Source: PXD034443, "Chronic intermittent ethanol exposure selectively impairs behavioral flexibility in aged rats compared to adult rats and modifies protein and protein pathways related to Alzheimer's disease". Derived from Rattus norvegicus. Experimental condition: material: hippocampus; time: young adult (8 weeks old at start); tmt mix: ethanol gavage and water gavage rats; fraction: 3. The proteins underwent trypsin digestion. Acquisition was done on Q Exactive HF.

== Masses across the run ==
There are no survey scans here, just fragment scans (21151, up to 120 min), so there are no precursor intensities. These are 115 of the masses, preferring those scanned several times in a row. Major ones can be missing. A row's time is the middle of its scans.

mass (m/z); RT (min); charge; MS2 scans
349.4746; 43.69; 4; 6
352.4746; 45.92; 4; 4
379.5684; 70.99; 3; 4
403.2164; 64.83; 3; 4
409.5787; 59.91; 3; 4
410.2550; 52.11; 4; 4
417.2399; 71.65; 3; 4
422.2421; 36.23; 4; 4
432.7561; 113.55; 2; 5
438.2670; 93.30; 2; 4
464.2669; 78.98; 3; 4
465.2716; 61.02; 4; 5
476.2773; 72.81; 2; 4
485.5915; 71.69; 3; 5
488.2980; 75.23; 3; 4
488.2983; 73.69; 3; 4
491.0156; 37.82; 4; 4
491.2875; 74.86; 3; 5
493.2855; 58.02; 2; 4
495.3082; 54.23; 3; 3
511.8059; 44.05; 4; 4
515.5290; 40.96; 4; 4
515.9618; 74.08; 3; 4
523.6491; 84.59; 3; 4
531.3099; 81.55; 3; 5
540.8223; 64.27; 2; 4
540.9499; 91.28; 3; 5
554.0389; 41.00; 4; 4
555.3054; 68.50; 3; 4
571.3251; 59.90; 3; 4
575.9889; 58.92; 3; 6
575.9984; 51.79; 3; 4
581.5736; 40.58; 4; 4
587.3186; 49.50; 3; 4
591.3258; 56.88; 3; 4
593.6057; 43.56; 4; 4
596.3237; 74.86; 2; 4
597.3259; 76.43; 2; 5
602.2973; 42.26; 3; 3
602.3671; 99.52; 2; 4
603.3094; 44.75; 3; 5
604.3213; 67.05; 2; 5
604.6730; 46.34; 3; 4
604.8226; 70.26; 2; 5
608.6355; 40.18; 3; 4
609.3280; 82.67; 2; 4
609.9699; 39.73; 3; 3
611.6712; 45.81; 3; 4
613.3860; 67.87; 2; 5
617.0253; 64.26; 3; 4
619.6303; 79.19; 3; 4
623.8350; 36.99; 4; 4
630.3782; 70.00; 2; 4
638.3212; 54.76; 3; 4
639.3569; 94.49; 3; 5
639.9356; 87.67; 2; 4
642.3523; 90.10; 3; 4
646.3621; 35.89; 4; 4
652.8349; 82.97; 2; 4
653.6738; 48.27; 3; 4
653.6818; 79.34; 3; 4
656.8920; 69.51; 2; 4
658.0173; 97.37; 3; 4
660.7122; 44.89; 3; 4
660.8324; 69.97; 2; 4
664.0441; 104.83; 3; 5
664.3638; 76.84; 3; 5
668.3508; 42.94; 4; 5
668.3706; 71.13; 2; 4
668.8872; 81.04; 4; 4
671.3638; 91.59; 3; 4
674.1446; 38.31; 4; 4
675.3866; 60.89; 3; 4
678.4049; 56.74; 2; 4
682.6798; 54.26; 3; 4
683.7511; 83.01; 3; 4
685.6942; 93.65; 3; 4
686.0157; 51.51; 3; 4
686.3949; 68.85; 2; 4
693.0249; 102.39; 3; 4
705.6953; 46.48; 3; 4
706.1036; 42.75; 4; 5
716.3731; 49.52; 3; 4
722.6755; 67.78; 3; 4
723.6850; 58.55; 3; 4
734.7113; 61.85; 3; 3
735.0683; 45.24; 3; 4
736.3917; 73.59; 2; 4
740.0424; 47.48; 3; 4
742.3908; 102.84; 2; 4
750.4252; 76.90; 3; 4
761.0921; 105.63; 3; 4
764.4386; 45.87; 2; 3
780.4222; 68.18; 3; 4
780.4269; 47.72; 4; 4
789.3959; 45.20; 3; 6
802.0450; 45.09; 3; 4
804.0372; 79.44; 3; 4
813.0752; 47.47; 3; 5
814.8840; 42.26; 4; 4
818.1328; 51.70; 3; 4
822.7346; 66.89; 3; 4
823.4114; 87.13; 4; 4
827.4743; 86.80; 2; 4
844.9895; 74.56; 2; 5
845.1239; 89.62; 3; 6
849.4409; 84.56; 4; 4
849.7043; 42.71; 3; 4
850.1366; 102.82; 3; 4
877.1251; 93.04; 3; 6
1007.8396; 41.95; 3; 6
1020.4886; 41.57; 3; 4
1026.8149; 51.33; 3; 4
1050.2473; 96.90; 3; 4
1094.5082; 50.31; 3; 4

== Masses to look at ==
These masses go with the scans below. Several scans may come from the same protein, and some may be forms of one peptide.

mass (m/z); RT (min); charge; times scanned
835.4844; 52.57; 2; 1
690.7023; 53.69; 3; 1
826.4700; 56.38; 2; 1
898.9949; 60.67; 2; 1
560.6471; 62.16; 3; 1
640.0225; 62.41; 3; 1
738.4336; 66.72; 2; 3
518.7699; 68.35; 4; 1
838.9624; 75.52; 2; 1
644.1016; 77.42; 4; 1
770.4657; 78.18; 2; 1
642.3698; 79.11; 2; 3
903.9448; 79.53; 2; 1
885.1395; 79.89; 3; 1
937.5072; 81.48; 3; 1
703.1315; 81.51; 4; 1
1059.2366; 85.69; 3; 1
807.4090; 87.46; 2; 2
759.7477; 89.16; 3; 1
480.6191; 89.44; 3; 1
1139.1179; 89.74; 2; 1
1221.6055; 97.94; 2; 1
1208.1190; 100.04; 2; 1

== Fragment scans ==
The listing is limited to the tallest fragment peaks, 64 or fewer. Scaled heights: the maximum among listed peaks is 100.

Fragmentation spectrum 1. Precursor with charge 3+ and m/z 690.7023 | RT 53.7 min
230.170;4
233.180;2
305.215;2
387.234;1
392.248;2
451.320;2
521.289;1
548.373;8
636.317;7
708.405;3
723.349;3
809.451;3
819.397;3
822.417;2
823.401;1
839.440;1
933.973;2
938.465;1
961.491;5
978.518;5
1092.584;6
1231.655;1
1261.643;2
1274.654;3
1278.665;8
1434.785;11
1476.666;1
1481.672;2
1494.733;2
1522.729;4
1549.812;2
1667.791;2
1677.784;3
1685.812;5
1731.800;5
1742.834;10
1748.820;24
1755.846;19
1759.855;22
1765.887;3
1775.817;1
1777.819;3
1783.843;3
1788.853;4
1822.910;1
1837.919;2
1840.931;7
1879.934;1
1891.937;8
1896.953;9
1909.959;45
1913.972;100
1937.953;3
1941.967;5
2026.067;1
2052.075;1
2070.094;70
Possible identities:
#1 [TMTpro]-SEDSVRPWTC[Carbamidomethyl]PK[TMTpro] (0.90)
Fragment assignments:
451.320,y1
548.373,y2
708.405,y3
809.451,y4
1092.584,y6
1434.785,y9
1549.812,y10
392.248,b1
521.289,b2
636.317,b3
723.349,b4
822.417,b5
978.518,b6
1261.643,b8
1522.729,b10
1231.655,y7-NH3
961.491,b6-NH3
1494.733,a10
2070.094,prec
305.215,intact tag

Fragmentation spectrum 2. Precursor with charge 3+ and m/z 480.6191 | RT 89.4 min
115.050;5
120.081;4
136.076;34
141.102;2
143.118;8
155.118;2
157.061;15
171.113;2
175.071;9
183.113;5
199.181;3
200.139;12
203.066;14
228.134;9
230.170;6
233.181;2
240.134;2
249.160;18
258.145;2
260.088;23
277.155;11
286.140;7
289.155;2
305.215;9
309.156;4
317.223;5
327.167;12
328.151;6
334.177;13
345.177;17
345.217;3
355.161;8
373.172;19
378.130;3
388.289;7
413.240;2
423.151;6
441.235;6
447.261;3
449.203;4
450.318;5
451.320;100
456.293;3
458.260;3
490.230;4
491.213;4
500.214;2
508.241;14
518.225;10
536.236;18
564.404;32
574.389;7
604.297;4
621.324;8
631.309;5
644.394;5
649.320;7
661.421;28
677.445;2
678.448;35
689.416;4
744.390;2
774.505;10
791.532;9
Possible identities:
#1 SDGIYIINLK[TMTpro] (0.99)
Fragment assignments:
451.320,y1
564.404,y2
678.448,y3
791.532,y4
203.066,b2
260.088,b3
373.172,b4
536.236,b5
649.320,b6
661.421,y3-NH3
774.505,y4-NH3
355.161,b4-H2O
518.225,b5-H2O
631.309,b6-H2O
744.390,b7-H2O
175.071,a2
345.177,a4
508.241,a5
621.324,a6
143.118,int. GI-CO
171.113,int. GI
200.139,int. IN-CO
228.134,int. IN
249.160,int. IY-CO
277.155,int. IY
286.140,int. DGI
334.177,int. GIY
447.261,int. GIYI
449.203,int. DGIY
136.076,imm Y
305.215,intact tag

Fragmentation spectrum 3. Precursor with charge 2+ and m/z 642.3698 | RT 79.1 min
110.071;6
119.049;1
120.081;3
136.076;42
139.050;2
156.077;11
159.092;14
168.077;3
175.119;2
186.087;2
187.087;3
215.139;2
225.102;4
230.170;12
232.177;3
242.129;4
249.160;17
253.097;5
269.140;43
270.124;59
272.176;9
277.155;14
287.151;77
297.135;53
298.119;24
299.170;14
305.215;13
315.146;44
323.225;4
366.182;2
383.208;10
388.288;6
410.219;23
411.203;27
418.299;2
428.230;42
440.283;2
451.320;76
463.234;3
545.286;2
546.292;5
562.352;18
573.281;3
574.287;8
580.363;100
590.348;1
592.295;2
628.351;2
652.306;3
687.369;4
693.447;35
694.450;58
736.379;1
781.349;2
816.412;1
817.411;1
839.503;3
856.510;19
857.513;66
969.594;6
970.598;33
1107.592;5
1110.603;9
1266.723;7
Possible identities:
#1 QWLYLEK[TMTpro] (0.99)
Fragment assignments:
451.320,y1
580.363,y2
693.447,y3
856.510,y4
969.594,y5
315.146,b2
428.230,b3
562.352,y2-H2O
297.135,b2-H2O
298.119,b2-NH3
410.219,b3-H2O
411.203,b3-NH3
573.281,b4-H2O
287.151,a2
249.160,int. LY-CO
277.155,int. LY
463.234,int. WLY
136.076,imm Y
159.092,imm W
305.215,intact tag

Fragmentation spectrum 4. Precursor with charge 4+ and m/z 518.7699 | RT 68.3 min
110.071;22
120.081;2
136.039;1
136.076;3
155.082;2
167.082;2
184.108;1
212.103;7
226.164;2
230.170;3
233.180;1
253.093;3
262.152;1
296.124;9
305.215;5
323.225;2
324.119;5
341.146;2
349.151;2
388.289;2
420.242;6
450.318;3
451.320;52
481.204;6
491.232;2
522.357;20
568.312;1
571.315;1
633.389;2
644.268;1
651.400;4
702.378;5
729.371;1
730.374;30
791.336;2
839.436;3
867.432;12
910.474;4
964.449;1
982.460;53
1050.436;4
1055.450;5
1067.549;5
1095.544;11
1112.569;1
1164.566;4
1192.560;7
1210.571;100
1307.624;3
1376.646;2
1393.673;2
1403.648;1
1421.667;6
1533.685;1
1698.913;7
Possible identities:
#1 [TMTpro]-DFYHDLDPNEAK[TMTpro] (0.99)
Fragment assignments:
451.320,y1
226.164,y1^2
522.357,y2
651.400,y3
420.242,b1
730.374,b3
867.432,b4
982.460,b5
1095.544,b6
1210.571,b7
1307.624,b8
1421.667,b9
633.389,y3-H2O
964.449,b5-H2O
1192.560,b7-H2O
1403.648,b9-H2O
1533.685,b10-NH3
702.378,a3
839.436,a4
1067.549,a6
1393.673,a9
184.108,int. PN-CO
212.103,int. PN
253.093,int. HD
341.146,int. PNE
481.204,int. HDLD
110.071,imm H
120.081,imm F
136.076,imm Y
305.215,intact tag

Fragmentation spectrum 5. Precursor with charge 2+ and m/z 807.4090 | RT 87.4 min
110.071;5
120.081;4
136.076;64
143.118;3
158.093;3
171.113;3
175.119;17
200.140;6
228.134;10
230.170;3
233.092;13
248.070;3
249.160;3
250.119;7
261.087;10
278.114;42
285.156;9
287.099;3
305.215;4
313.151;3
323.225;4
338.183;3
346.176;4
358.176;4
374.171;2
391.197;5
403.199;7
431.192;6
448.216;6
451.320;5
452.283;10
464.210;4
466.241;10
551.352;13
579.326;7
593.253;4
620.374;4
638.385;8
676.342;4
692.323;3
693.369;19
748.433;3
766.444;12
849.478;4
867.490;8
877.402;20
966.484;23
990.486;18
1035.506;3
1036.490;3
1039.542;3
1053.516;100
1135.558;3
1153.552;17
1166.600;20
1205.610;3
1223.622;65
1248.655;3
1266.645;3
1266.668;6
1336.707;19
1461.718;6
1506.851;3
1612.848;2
Possible identities:
#1 YNLGISC[Carbamidomethyl]INLGAYR (0.99)
Fragment assignments:
175.119,y1
338.183,y2
466.241,y4
579.326,y5
693.369,y6
966.484,y8
1053.516,y9
1166.600,y10
1223.622,y11
1336.707,y12
278.114,b2
391.197,b3
448.216,b4
1205.610,b11
158.093,y1-NH3
676.342,y6-NH3
1036.490,y9-NH3
261.087,b2-NH3
374.171,b3-NH3
431.192,b4-NH3
250.119,a2
143.118,int. LG-CO
171.113,int. LG
200.140,int. NL-CO
228.134,int. NL
248.070,int. SC[Carbamidomethyl]
285.156,int. NLG
136.076,imm Y

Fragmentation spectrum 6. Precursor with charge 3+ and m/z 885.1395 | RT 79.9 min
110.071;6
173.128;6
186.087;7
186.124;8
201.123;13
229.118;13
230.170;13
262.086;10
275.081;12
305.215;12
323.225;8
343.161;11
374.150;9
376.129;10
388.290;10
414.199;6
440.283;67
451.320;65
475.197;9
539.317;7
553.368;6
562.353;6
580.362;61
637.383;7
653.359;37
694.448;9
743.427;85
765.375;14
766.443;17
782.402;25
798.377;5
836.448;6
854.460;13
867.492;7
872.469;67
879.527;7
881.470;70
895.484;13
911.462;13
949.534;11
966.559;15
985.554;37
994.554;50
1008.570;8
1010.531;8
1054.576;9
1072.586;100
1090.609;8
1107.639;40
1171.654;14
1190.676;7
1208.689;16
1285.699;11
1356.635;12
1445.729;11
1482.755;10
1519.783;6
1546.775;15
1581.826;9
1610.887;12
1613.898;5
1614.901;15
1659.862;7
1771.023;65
Possible identities:
#1 [TMTpro]-VENAYILTC[Carbamidomethyl]NVSLEYEK[TMTpro] (0.99)
Fragment assignments:
451.320,y1
580.362,y2
743.427,y3
872.469,y4
985.554,y5
1072.586,y6
1171.654,y7
1285.699,y8
1445.729,y9
1546.775,y10
1659.862,y11
881.470,b5
994.554,b6
1107.639,b7
1208.689,b8
1482.755,b10
1581.826,b11
562.353,y2-H2O
854.460,y4-H2O
1054.576,y6-H2O
765.375,y10-NH3^2
1090.609,b7-NH3
1190.676,b8-H2O
966.559,a6
173.128,int. SL-CO
186.087,int. NA
201.123,int. SL
262.086,int. TC[Carbamidomethyl]
275.081,int. C[Carbamidomethyl]N
374.150,int. C[Carbamidomethyl]NV
376.129,int. TC[Carbamidomethyl]N
475.197,int. TC[Carbamidomethyl]NV
305.215,intact tag

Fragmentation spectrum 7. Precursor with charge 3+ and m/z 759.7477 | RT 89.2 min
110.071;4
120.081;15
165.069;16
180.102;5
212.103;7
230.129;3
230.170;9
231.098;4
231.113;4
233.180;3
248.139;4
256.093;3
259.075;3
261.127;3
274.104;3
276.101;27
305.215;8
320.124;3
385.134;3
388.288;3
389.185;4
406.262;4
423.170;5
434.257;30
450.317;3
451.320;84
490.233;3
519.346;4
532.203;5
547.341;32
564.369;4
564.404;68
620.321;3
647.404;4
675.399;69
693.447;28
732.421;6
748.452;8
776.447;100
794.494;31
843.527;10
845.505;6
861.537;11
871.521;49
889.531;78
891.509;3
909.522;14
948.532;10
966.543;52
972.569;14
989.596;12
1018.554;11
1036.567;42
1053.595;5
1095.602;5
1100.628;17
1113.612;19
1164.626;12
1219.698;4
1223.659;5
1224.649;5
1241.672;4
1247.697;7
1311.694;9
Possible identities:
#1 [TMTpro]-EIQTLM[Oxidation]QFGDTEIK[TMTpro] (0.99)
Fragment assignments:
451.320,y1
564.404,y2
693.447,y3
794.494,y4
909.522,y5
966.543,y6
1113.612,y7
1241.672,y8
434.257,b1
547.341,b2
675.399,b3
776.447,b4
889.531,b5
1036.567,b6
1164.626,b7
1311.694,b8
891.509,y5-H2O
948.532,y6-H2O
1095.602,y7-H2O
1223.659,y8-H2O
1224.649,y8-NH3
871.521,b5-H2O
972.569,b6-CH4SO
1018.554,b6-H2O
1100.628,b7-CH4SO
1247.697,b8-CH4SO
406.262,a1
519.346,a2
647.404,a3
748.452,a4
861.537,a5
231.098,int. TE
256.093,int. GDT-H2O
261.127,int. LM[Oxidation]
274.104,int. GDT
276.101,int. M[Oxidation]Q
320.124,int. FGD
389.185,int. LM[Oxidation]Q
423.170,int. M[Oxidation]QF
490.233,int. QTLM[Oxidation]
120.081,imm F
305.215,intact tag

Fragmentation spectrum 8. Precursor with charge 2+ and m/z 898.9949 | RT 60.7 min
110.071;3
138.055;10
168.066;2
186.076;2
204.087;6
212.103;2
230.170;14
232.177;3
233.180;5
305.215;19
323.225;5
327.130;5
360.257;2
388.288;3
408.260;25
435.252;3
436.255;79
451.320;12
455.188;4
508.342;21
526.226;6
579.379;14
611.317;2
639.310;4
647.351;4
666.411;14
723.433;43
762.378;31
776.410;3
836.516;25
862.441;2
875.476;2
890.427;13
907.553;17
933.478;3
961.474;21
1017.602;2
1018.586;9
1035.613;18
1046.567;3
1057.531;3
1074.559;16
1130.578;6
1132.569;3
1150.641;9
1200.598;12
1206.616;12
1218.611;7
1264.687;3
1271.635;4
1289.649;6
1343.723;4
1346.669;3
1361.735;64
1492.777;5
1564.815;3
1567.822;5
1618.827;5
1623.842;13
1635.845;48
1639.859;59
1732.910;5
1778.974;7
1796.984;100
Possible identities:
#1 [TMTpro]-MPNDQALGSAGK[TMTpro] (0.99)
Fragment assignments:
451.320,y1
508.342,y2
579.379,y3
666.411,y4
723.433,y5
836.516,y6
907.553,y7
1035.613,y8
1150.641,y9
1264.687,y10
1361.735,y11
436.255,b1
647.351,b3
762.378,b4
961.474,b6
1074.559,b7
1218.611,b9
1289.649,b10
1346.669,b11
1017.602,y8-H2O
1018.586,y8-NH3
1343.723,y11-H2O
1057.531,b7-NH3
1200.598,b9-H2O
1271.635,b10-H2O
408.260,a1
933.478,a6
1046.567,a7
1796.984,prec
212.103,int. PN
327.130,int. PND
455.188,int. PNDQ
526.226,int. PNDQA
639.310,int. PNDQAL
305.215,intact tag

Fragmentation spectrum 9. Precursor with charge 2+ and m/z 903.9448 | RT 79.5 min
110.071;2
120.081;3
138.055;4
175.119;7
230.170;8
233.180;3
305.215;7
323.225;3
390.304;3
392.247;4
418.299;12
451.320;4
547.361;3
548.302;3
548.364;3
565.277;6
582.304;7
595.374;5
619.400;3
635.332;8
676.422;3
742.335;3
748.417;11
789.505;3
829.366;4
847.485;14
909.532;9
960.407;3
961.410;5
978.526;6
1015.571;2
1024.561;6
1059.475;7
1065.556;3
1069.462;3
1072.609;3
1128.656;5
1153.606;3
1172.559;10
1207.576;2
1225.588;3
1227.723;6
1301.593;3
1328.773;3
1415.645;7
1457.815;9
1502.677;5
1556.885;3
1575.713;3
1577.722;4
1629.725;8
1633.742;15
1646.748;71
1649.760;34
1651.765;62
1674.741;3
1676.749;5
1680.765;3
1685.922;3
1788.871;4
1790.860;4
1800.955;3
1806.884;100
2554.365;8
Possible identities:
#1 [TMTpro]-SNELVMSC[Carbamidomethyl]PYFR (0.99)
Fragment assignments:
175.119,y1
582.304,y4
742.335,y5
829.366,y6
960.407,y7
1059.475,y8
1172.559,y9
1301.593,y10
1415.645,y11
392.247,b1
635.332,b3
748.417,b4
847.485,b5
978.526,b6
1065.556,b7
1225.588,b8
565.277,y4-NH3
1207.576,b8-H2O
1806.884,prec
120.081,imm F
305.215,intact tag

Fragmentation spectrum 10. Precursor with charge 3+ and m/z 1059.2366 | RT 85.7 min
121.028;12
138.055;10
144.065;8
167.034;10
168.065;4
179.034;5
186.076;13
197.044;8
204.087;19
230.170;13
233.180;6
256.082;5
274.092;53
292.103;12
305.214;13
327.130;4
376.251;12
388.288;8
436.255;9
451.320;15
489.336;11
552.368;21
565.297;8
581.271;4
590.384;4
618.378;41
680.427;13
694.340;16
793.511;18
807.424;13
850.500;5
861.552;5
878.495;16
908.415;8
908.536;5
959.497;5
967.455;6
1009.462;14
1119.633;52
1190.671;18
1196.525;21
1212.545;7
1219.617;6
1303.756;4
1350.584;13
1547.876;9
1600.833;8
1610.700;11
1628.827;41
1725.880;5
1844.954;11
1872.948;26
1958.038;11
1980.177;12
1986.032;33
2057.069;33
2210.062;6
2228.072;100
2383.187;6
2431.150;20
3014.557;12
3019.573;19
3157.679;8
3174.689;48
Possible identities:
#1 [TMTpro]-MEEIC[Carbamidomethyl]GGDK[TMTpro]PFLAPNDLQTK[TMTpro] (0.99)
Fragment assignments:
451.320,y1
552.368,y2
680.427,y3
793.511,y4
908.536,y5
1119.633,y7
1190.671,y8
1303.756,y9
1547.876,y11
1980.177,y12
436.255,b1
565.297,b2
694.340,b3
807.424,b4
967.455,b5
1196.525,b8
1628.827,b9
1725.880,b10
1872.948,b11
1986.032,b12
2057.069,b13
2383.187,b16
1600.833,a9
1844.954,a11
1958.038,a12
327.130,int. PND
305.214,intact tag

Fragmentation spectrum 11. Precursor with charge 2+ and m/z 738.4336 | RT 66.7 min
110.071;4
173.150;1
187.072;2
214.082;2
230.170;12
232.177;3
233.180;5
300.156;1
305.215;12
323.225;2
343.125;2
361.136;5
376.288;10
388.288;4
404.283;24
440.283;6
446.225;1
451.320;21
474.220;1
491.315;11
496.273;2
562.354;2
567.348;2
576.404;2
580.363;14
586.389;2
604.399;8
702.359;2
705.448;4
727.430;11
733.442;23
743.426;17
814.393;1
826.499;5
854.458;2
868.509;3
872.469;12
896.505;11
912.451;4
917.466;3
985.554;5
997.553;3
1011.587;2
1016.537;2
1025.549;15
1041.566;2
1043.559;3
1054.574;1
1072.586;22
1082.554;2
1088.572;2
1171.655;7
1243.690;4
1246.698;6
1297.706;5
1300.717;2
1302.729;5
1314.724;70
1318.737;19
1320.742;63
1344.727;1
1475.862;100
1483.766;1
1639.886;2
Relative to scan 6, the neutral mass is about 1177.54 Da lighter. Recurring here: scan 6's y1, y2, y3, y4, y5 and y6. Moved by the same mass: scan 6's b11 to 404.283 (b1 here).
Possible identities:
#1 [TMTpro]-VSLEYEK[TMTpro] (0.99)
Fragment assignments:
451.320,y1
580.363,y2
743.426,y3
872.469,y4
985.554,y5
1072.586,y6
404.283,b1
491.315,b2
604.399,b3
733.442,b4
896.505,b5
1025.549,b6
562.354,y2-H2O
854.458,y4-H2O
1054.574,y6-H2O
586.389,b3-H2O
376.288,a1
576.404,a3
705.448,a4
868.509,a5
997.553,a6
1475.862,prec
305.215,intact tag

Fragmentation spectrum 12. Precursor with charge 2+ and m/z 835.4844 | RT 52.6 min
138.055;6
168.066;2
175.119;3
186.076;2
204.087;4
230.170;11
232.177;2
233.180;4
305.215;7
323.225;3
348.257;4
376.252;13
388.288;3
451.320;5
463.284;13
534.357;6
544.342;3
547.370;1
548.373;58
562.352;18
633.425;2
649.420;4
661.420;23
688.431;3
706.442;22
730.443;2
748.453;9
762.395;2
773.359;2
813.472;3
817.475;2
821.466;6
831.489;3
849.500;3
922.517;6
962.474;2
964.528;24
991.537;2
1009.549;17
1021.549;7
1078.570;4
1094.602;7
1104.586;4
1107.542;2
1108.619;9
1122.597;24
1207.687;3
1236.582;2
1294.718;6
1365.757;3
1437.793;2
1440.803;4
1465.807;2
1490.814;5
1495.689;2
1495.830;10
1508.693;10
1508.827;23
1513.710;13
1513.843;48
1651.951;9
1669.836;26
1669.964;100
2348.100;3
Possible identities:
#1 [TMTpro]-ASVVSTDGTPK[TMTpro] (0.99)
Fragment assignments:
451.320,y1
548.373,y2
649.420,y3
706.442,y4
821.466,y5
922.517,y6
1009.549,y7
1108.619,y8
1207.687,y9
1294.718,y10
376.252,b1
463.284,b2
562.352,b3
661.420,b4
748.453,b5
849.500,b6
964.528,b7
1021.549,b8
1122.597,b9
688.431,y4-H2O
991.537,y7-H2O
544.342,b3-H2O
730.443,b5-H2O
831.489,b6-H2O
1104.586,b9-H2O
348.257,a1
534.357,a3
633.425,a4
1094.602,a9
1669.964,prec
305.215,intact tag

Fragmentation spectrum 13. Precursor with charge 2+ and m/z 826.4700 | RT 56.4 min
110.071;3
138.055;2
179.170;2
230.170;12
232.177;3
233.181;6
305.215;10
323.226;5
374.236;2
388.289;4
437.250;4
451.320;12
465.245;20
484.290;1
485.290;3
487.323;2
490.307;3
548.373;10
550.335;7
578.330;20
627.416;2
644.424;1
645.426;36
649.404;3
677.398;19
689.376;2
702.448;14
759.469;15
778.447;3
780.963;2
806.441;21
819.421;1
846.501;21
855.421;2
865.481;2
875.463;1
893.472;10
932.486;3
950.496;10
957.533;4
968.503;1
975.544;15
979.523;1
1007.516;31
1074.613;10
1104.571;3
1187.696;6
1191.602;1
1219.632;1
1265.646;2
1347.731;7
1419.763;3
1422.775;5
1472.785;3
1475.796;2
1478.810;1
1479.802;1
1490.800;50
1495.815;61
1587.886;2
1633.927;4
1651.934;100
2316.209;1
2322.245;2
Possible identities:
#1 [TMTpro]-C[Carbamidomethyl]IVESGGPPK[TMTpro] (0.99)
Fragment assignments:
451.320,y1
548.373,y2
645.426,y3
702.448,y4
759.469,y5
846.501,y6
975.544,y7
1074.613,y8
1187.696,y9
465.245,b1
578.330,b2
677.398,b3
806.441,b4
893.472,b5
950.496,b6
1007.516,b7
1104.571,b8
627.416,y3-H2O
957.533,y7-H2O
875.463,b5-H2O
932.486,b6-H2O
437.250,a1
550.335,a2
649.404,a3
778.447,a4
865.481,a5
979.523,a7
1651.934,prec
305.215,intact tag

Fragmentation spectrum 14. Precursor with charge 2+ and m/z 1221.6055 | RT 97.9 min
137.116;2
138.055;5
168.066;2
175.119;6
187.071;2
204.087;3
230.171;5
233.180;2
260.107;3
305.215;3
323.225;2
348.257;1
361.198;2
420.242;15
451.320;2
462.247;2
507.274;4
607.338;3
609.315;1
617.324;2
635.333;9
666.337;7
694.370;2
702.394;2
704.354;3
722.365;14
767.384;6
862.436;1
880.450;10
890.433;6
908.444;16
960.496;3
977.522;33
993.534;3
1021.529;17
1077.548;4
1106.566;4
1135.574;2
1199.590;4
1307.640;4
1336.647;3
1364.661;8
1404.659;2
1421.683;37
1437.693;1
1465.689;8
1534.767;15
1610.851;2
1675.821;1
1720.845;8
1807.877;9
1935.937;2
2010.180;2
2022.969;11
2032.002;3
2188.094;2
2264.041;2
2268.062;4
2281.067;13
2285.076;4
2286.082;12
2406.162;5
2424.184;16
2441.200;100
Possible identities:
#1 [TMTpro]-DSQSWIGGSNEPLTGFTWR (0.99)
Fragment assignments:
175.119,y1
361.198,y2
462.247,y3
609.315,y4
666.337,y5
767.384,y6
977.522,y8
1106.566,y9
1307.640,y11
1364.661,y12
1421.683,y13
1534.767,y14
1720.845,y15
1807.877,y16
1935.937,y17
2022.969,y18
420.242,b1
507.274,b2
635.333,b3
722.365,b4
908.444,b5
1021.529,b6
1135.574,b8
1336.647,b10
1465.689,b11
1675.821,b13
960.496,y8-NH3
1404.659,y13-NH3
617.324,b3-H2O
704.354,b4-H2O
890.433,b5-H2O
607.338,a3
694.370,a4
880.450,a5
993.534,a6
1437.693,a11
305.215,intact tag

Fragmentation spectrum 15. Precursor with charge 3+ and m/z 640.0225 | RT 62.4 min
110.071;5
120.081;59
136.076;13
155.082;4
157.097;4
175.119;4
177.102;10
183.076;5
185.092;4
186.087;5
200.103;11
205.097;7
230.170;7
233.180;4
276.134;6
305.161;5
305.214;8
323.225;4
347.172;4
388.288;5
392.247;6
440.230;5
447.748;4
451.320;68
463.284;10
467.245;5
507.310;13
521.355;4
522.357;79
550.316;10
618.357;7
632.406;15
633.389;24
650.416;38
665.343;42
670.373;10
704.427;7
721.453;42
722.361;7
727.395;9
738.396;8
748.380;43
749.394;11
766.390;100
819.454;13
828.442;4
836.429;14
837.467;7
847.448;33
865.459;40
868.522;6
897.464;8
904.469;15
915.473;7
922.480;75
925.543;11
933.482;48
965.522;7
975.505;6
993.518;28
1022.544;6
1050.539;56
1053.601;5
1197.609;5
Possible identities:
#1 [TMTpro]-SASDTVGAGFAQAK[TMTpro] (0.99)
Fragment assignments:
451.320,y1
522.357,y2
650.416,y3
721.453,y4
868.522,y5
925.543,y6
1053.601,y8
392.247,b1
463.284,b2
550.316,b3
665.343,b4
766.390,b5
865.459,b6
922.480,b7
993.518,b8
1050.539,b9
1197.609,b10
632.406,y3-H2O
633.389,y3-NH3
704.427,y4-NH3
618.357,y10-H2O^2
748.380,b5-H2O
847.448,b6-H2O
904.469,b7-H2O
975.505,b8-H2O
738.396,a5
837.467,a6
965.522,a8
1022.544,a9
157.097,int. VG
177.102,int. GF-CO
186.087,int. GAG
200.103,int. AQ
205.097,int. GF
276.134,int. AGF
347.172,int. FAQ
120.081,imm F
305.214,intact tag

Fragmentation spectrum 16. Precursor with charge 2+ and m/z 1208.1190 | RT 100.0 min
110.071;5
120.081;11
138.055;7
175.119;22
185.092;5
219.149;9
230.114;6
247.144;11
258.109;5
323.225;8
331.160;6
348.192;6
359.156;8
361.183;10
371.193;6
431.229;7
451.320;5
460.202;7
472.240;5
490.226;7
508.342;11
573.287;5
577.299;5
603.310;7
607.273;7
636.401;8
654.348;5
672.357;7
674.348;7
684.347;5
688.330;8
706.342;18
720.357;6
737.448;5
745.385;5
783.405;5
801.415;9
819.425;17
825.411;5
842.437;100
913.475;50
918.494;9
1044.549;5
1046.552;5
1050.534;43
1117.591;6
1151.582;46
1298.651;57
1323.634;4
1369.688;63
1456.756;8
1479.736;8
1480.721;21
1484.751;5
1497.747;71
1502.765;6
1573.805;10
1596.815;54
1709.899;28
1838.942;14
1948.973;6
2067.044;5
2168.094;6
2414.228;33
Possible identities:
#1 VFTTQELVQAFTHAPAALEADR (0.99)
Fragment assignments:
175.119,y1
361.183,y3
490.226,y4
603.310,y5
674.348,y6
745.385,y7
842.437,y8
913.475,y9
1050.534,y10
1151.582,y11
1298.651,y12
1369.688,y13
1497.747,y14
1596.815,y15
1709.899,y16
1838.942,y17
247.144,b2
348.192,b3
577.299,b5
706.342,b6
819.425,b7
918.494,b8
1046.552,b9
1117.591,b10
1502.765,b13
1573.805,b14
825.411,y8-NH3
1479.736,y14-H2O
1480.721,y14-NH3
1948.973,y18-H2O
431.229,b4-H2O
688.330,b6-H2O
801.415,b7-H2O
1484.751,b13-H2O
219.149,a2
230.114,int. TQ
258.109,int. QE
331.160,int. TTQ
359.156,int. TQE
371.193,int. QEL
460.202,int. TTQE
472.240,int. TQEL
110.071,imm H
120.081,imm F

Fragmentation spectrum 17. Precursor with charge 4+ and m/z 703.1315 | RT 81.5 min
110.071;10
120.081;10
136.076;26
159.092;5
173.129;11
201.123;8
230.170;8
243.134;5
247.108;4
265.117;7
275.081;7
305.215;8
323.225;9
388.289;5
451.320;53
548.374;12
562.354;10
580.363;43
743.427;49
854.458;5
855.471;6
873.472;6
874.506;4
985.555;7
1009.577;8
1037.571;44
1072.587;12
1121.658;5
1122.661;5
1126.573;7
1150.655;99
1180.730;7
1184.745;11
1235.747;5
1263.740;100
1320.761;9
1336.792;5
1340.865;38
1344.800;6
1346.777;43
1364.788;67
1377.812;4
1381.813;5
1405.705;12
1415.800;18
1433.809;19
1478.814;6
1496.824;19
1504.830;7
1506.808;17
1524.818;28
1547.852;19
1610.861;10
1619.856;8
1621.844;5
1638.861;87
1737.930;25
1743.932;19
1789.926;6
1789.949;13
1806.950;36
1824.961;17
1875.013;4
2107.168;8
Relative to scan 6, the neutral mass is about 156.10 Da heavier. Recurring here: that scan's y1, y2, y3, y5 and y6. Moved by the same mass: that scan's b5 to 1037.571 (b6 here), b6 to 1150.655 (b7 here), b7 to 1263.740 (b8 here), b8 to 1364.788 (b9 here), b10 to 1638.861 (b11 here).
Possible identities:
#1 [TMTpro]-RVENAYILTC[Carbamidomethyl]NVSLEYEK[TMTpro] (0.99)
Fragment assignments:
451.320,y1
580.363,y2
743.427,y3
985.555,y5
1072.587,y6
874.506,b5
1037.571,b6
1150.655,b7
1263.740,b8
1364.788,b9
1524.818,b10
1638.861,b11
1737.930,b12
1824.961,b13
562.354,y2-H2O
854.458,y4-H2O
1346.777,b9-H2O
1506.808,b10-H2O
1621.844,b11-NH3
1806.950,b13-H2O
1009.577,a6
1122.661,a7
1235.747,a8
1336.792,a9
1496.824,a10
1610.861,a11
173.129,int. SL-CO
201.123,int. SL
243.134,int. LE
275.081,int. C[Carbamidomethyl]N
136.076,imm Y
305.215,intact tag

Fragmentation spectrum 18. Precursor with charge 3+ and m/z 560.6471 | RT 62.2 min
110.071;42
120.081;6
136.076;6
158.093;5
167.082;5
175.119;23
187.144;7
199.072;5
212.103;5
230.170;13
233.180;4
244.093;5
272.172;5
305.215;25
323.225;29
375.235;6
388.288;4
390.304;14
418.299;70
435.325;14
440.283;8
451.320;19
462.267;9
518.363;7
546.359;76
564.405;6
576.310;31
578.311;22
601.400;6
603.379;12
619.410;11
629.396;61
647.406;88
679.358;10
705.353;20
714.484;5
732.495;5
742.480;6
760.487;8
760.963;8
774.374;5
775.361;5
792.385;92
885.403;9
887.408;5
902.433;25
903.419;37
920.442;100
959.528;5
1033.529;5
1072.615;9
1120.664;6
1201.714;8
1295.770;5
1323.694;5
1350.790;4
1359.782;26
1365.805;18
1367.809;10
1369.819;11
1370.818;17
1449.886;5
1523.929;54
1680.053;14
Possible identities:
#1 [TMTpro]-LQTLQSENSSLR (0.99)
Fragment assignments:
175.119,y1
375.235,y3
462.267,y4
576.310,y5
705.353,y6
792.385,y7
920.442,y8
1033.529,y9
418.299,b1
546.359,b2
647.406,b3
760.487,b4
158.093,y1-NH3
774.374,y7-H2O
775.361,y7-NH3
902.433,y8-H2O
903.419,y8-NH3
629.396,b3-H2O
742.480,b4-H2O
390.304,a1
518.363,a2
619.410,a3
732.495,a4
244.093,int. EN
305.215,intact tag

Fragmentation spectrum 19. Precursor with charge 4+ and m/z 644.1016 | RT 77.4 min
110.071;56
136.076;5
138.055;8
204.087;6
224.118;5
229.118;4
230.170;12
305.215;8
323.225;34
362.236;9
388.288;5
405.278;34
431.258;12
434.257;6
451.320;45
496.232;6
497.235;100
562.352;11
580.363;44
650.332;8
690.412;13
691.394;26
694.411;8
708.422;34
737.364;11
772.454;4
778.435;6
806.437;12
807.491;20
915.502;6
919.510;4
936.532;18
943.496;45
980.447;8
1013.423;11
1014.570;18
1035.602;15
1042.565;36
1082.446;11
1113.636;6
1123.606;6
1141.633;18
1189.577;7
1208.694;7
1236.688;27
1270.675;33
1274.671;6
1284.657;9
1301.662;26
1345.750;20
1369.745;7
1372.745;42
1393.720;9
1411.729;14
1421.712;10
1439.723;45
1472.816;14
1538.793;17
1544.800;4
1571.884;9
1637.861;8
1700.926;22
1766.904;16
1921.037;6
Possible identities:
#1 [TMTpro]-GHFRTEYSLLEELENK[TMTpro] (0.45)
#2 [TMTpro]-GHFRTEYSLLEELNEK[TMTpro] (0.15)
Fragment assignments, taking the likeliest candidate:
451.320,y1
694.411,y3
807.491,y4
936.532,y5
362.236,b1
1637.861,b11
1766.904,b12
919.510,y5-NH3
110.071,imm H
136.076,imm Y
305.215,intact tag

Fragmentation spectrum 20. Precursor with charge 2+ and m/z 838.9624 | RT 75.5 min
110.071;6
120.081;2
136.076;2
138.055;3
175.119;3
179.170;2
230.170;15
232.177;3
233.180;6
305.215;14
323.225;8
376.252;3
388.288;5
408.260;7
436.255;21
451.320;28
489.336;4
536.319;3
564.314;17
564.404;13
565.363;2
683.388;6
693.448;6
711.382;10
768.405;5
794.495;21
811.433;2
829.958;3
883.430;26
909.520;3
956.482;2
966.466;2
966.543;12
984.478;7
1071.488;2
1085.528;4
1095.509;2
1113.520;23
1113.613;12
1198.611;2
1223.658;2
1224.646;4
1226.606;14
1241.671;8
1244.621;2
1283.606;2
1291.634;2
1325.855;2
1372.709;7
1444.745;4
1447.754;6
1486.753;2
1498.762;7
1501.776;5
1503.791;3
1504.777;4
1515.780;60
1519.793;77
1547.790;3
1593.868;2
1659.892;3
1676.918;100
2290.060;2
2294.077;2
Against scan 7, this peptide measures about 600.31 Da lighter. The peaks in common include scan 7's y1, y2, y3, y4, y5, y6, y7 and y8. Shifted by that mass: scan 7's b6 to 436.255 (b1 here), b7 to 564.314 (b2 here), b8 to 711.382 (b3 here).
Possible identities:
#1 [TMTpro]-MQFGDTEIK[TMTpro] (0.99)
Fragment assignments:
451.320,y1
564.404,y2
693.448,y3
794.495,y4
909.520,y5
966.543,y6
1113.613,y7
1241.671,y8
436.255,b1
564.314,b2
711.382,b3
768.405,b4
883.430,b5
984.478,b6
1113.520,b7
1226.606,b8
1223.658,y8-H2O
1224.646,y8-NH3
966.466,b6-H2O
1095.509,b7-H2O
408.260,a1
536.319,a2
683.388,a3
956.482,a6
1085.528,a7
1198.611,a8
829.958,prec-H2O^2
1676.918,prec
120.081,imm F
305.215,intact tag

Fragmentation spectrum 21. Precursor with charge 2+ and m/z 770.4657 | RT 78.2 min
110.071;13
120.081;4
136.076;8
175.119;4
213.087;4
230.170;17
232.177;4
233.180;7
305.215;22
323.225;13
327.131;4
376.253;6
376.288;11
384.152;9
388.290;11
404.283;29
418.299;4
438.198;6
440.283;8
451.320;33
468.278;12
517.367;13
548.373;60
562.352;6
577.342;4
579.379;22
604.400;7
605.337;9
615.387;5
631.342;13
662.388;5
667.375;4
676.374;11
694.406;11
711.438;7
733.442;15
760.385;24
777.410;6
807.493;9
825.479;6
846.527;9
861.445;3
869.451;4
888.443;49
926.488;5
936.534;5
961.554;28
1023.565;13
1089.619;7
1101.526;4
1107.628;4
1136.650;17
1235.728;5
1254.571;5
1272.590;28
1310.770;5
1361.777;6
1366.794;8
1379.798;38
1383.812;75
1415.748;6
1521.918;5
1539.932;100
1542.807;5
Possible identities:
#1 [TMTpro]-VLSELDQK[TMTpro] (0.99)
Fragment assignments:
451.320,y1
579.379,y2
694.406,y3
807.493,y4
936.534,y5
1023.565,y6
1136.650,y7
404.283,b1
517.367,b2
604.400,b3
733.442,b4
846.527,b5
961.554,b6
1089.619,b7
562.352,y2-NH3
376.288,a1
1539.932,prec
305.215,intact tag

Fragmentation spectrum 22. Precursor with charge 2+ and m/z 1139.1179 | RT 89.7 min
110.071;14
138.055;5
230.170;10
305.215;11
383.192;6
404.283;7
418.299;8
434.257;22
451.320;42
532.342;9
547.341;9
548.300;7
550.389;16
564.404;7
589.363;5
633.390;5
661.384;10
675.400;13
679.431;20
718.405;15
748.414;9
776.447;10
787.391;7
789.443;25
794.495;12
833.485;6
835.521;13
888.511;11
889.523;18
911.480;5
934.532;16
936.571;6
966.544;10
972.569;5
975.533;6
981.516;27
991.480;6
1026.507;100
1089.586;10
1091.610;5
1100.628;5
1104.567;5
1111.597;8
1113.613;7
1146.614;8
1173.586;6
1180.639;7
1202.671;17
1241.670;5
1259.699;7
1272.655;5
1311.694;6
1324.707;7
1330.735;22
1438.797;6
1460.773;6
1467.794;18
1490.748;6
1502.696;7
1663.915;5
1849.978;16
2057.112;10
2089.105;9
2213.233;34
Same neutral mass as scan 7, in a different charge state. Recurring here: scan 7's b4, b8, y1, y2, y4, y6, y7 and y8.
Possible identities:
#1 [TMTpro]-EIQTLM[Oxidation]QFGDTEIK[TMTpro] (0.99)
Fragment assignments:
451.320,y1
564.404,y2
794.495,y4
966.544,y6
1113.613,y7
1241.670,y8
434.257,b1
547.341,b2
675.400,b3
776.447,b4
1311.694,b8
548.300,y7-H2O^2
1324.707,y9-CH4SO
972.569,b6-CH4SO
1100.628,b7-CH4SO
1146.614,b7-H2O
305.215,intact tag

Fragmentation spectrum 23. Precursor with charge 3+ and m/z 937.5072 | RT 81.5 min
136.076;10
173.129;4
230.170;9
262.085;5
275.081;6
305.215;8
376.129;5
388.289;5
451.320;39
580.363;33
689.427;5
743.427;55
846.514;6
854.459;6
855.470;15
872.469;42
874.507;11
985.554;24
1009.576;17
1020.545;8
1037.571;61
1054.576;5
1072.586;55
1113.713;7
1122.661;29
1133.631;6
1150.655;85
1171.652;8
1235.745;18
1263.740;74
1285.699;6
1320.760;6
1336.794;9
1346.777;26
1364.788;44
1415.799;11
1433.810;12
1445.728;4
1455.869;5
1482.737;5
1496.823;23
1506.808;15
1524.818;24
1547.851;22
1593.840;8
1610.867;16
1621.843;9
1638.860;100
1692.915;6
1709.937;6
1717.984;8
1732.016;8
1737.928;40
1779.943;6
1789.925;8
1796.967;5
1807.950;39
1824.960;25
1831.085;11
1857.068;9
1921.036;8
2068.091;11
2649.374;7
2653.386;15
Possible identities:
#1 [TMTpro]-RVENAYILTC[Carbamidomethyl]NVSLEYEK[TMTpro] at M+1 (0.99)
Fragment assignments:
451.320,y1
580.363,y2
743.427,y3
872.469,y4
985.554,y5
1072.586,y6
1171.652,y7
1285.699,y8
1445.728,y9
689.427,b3
874.507,b5
1037.571,b6
1150.655,b7
1263.740,b8
1364.788,b9
1524.818,b10
1638.860,b11
1737.928,b12
1824.960,b13
854.459,y4-H2O
1054.576,y6-H2O
1020.545,b6-NH3
1133.631,b7-NH3
1346.777,b9-H2O
1506.808,b10-H2O
1621.843,b11-NH3
1807.950,b13-NH3
846.514,a5
1009.576,a6
1122.661,a7
1235.745,a8
1336.794,a9
1496.823,a10
1610.867,a11
1709.937,a12
1796.967,a13
262.085,int. TC[Carbamidomethyl]
275.081,int. C[Carbamidomethyl]N
376.129,int. TC[Carbamidomethyl]N
136.076,imm Y
305.215,intact tag
855.470,y4-H2O+i

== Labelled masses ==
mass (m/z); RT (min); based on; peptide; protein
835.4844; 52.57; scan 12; [TMTpro]-ASVVSTDGTPK[TMTpro]; Sipa1l1
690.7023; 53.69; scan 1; [TMTpro]-SEDSVRPWTC[Carbamidomethyl]PK[TMTpro]; Sipa1l1
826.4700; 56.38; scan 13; [TMTpro]-C[Carbamidomethyl]IVESGGPPK[TMTpro]; Neo1
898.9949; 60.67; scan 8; [TMTpro]-MPNDQALGSAGK[TMTpro]; Neo1
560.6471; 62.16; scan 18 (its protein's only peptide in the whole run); [TMTpro]-LQTLQSENSSLR; Git2 (rests on one peptide)
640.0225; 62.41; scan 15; [TMTpro]-SASDTVGAGFAQAK[TMTpro]; Hspa12a
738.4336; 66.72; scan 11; [TMTpro]-VSLEYEK[TMTpro]; Cct6a
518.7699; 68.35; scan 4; [TMTpro]-DFYHDLDPNEAK[TMTpro]; Hspa12a
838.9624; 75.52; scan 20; [TMTpro]-MQFGDTEIK[TMTpro]; Hspa12a
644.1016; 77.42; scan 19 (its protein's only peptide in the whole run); [TMTpro]-GHFRTEYSLLEELENK[TMTpro] (only a guess); Ccdc112, if the peptide is right (rests on one peptide)
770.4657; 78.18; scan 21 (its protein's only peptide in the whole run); [TMTpro]-VLSELDQK[TMTpro]; Ptpn23 (rests on one peptide)
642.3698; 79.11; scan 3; QWLYLEK[TMTpro]; Hspa12a
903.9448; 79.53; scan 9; [TMTpro]-SNELVMSC[Carbamidomethyl]PYFR; Sipa1l1
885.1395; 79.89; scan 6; [TMTpro]-VENAYILTC[Carbamidomethyl]NVSLEYEK[TMTpro]; Cct6a
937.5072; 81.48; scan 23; [TMTpro]-RVENAYILTC[Carbamidomethyl]NVSLEYEK[TMTpro] at M+1; Cct6a
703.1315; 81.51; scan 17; [TMTpro]-RVENAYILTC[Carbamidomethyl]NVSLEYEK[TMTpro]; Cct6a
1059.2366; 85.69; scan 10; [TMTpro]-MEEIC[Carbamidomethyl]GGDK[TMTpro]PFLAPNDLQTK[TMTpro]; Atl1
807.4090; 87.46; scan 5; YNLGISC[Carbamidomethyl]INLGAYR; Pex5l
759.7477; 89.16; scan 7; [TMTpro]-EIQTLM[Oxidation]QFGDTEIK[TMTpro]; Hspa12a
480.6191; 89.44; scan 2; SDGIYIINLK[TMTpro]; Rpsa
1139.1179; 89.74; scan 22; [TMTpro]-EIQTLM[Oxidation]QFGDTEIK[TMTpro]; Hspa12a
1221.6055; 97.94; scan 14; [TMTpro]-DSQSWIGGSNEPLTGFTWR; a variant or close relative of Atl1
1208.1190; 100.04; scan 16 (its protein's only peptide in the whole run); VFTTQELVQAFTHAPAALEADR; Ahsa1 (rests on one peptide)

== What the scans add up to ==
- Scans 1, 9 and 12: 3 peptides of Signal-induced proliferation-associated 1-like protein 1 (Sipa1l1, O35412). These scans cover residues 18-28, 318-329 and 407-418 of its 1822 residues.
- Scans 3, 4, 7, 15, 20 and 22: 5 peptides of Heat shock 70 kDa protein 12A (Hspa12a, A0A8I6A691). These scans cover residues 136-154, 283-296 and 657-670 of its 691 residues.
- Scans 6, 11, 17 and 23: 3 peptides of T-complex protein 1 subunit zeta (Cct6a, F7ELS2). These scans cover residues 224-241 of its 563 residues.
- Scans 8 and 13: 2 peptides of Neogenin (Neo1, P97603). These scans cover residues 190-199 and 1029-1040 of its 1377 residues.
- Scans 10 and 14: 2 peptides of Atlastin-1 (Atl1, Q6PST4) or of its close relatives.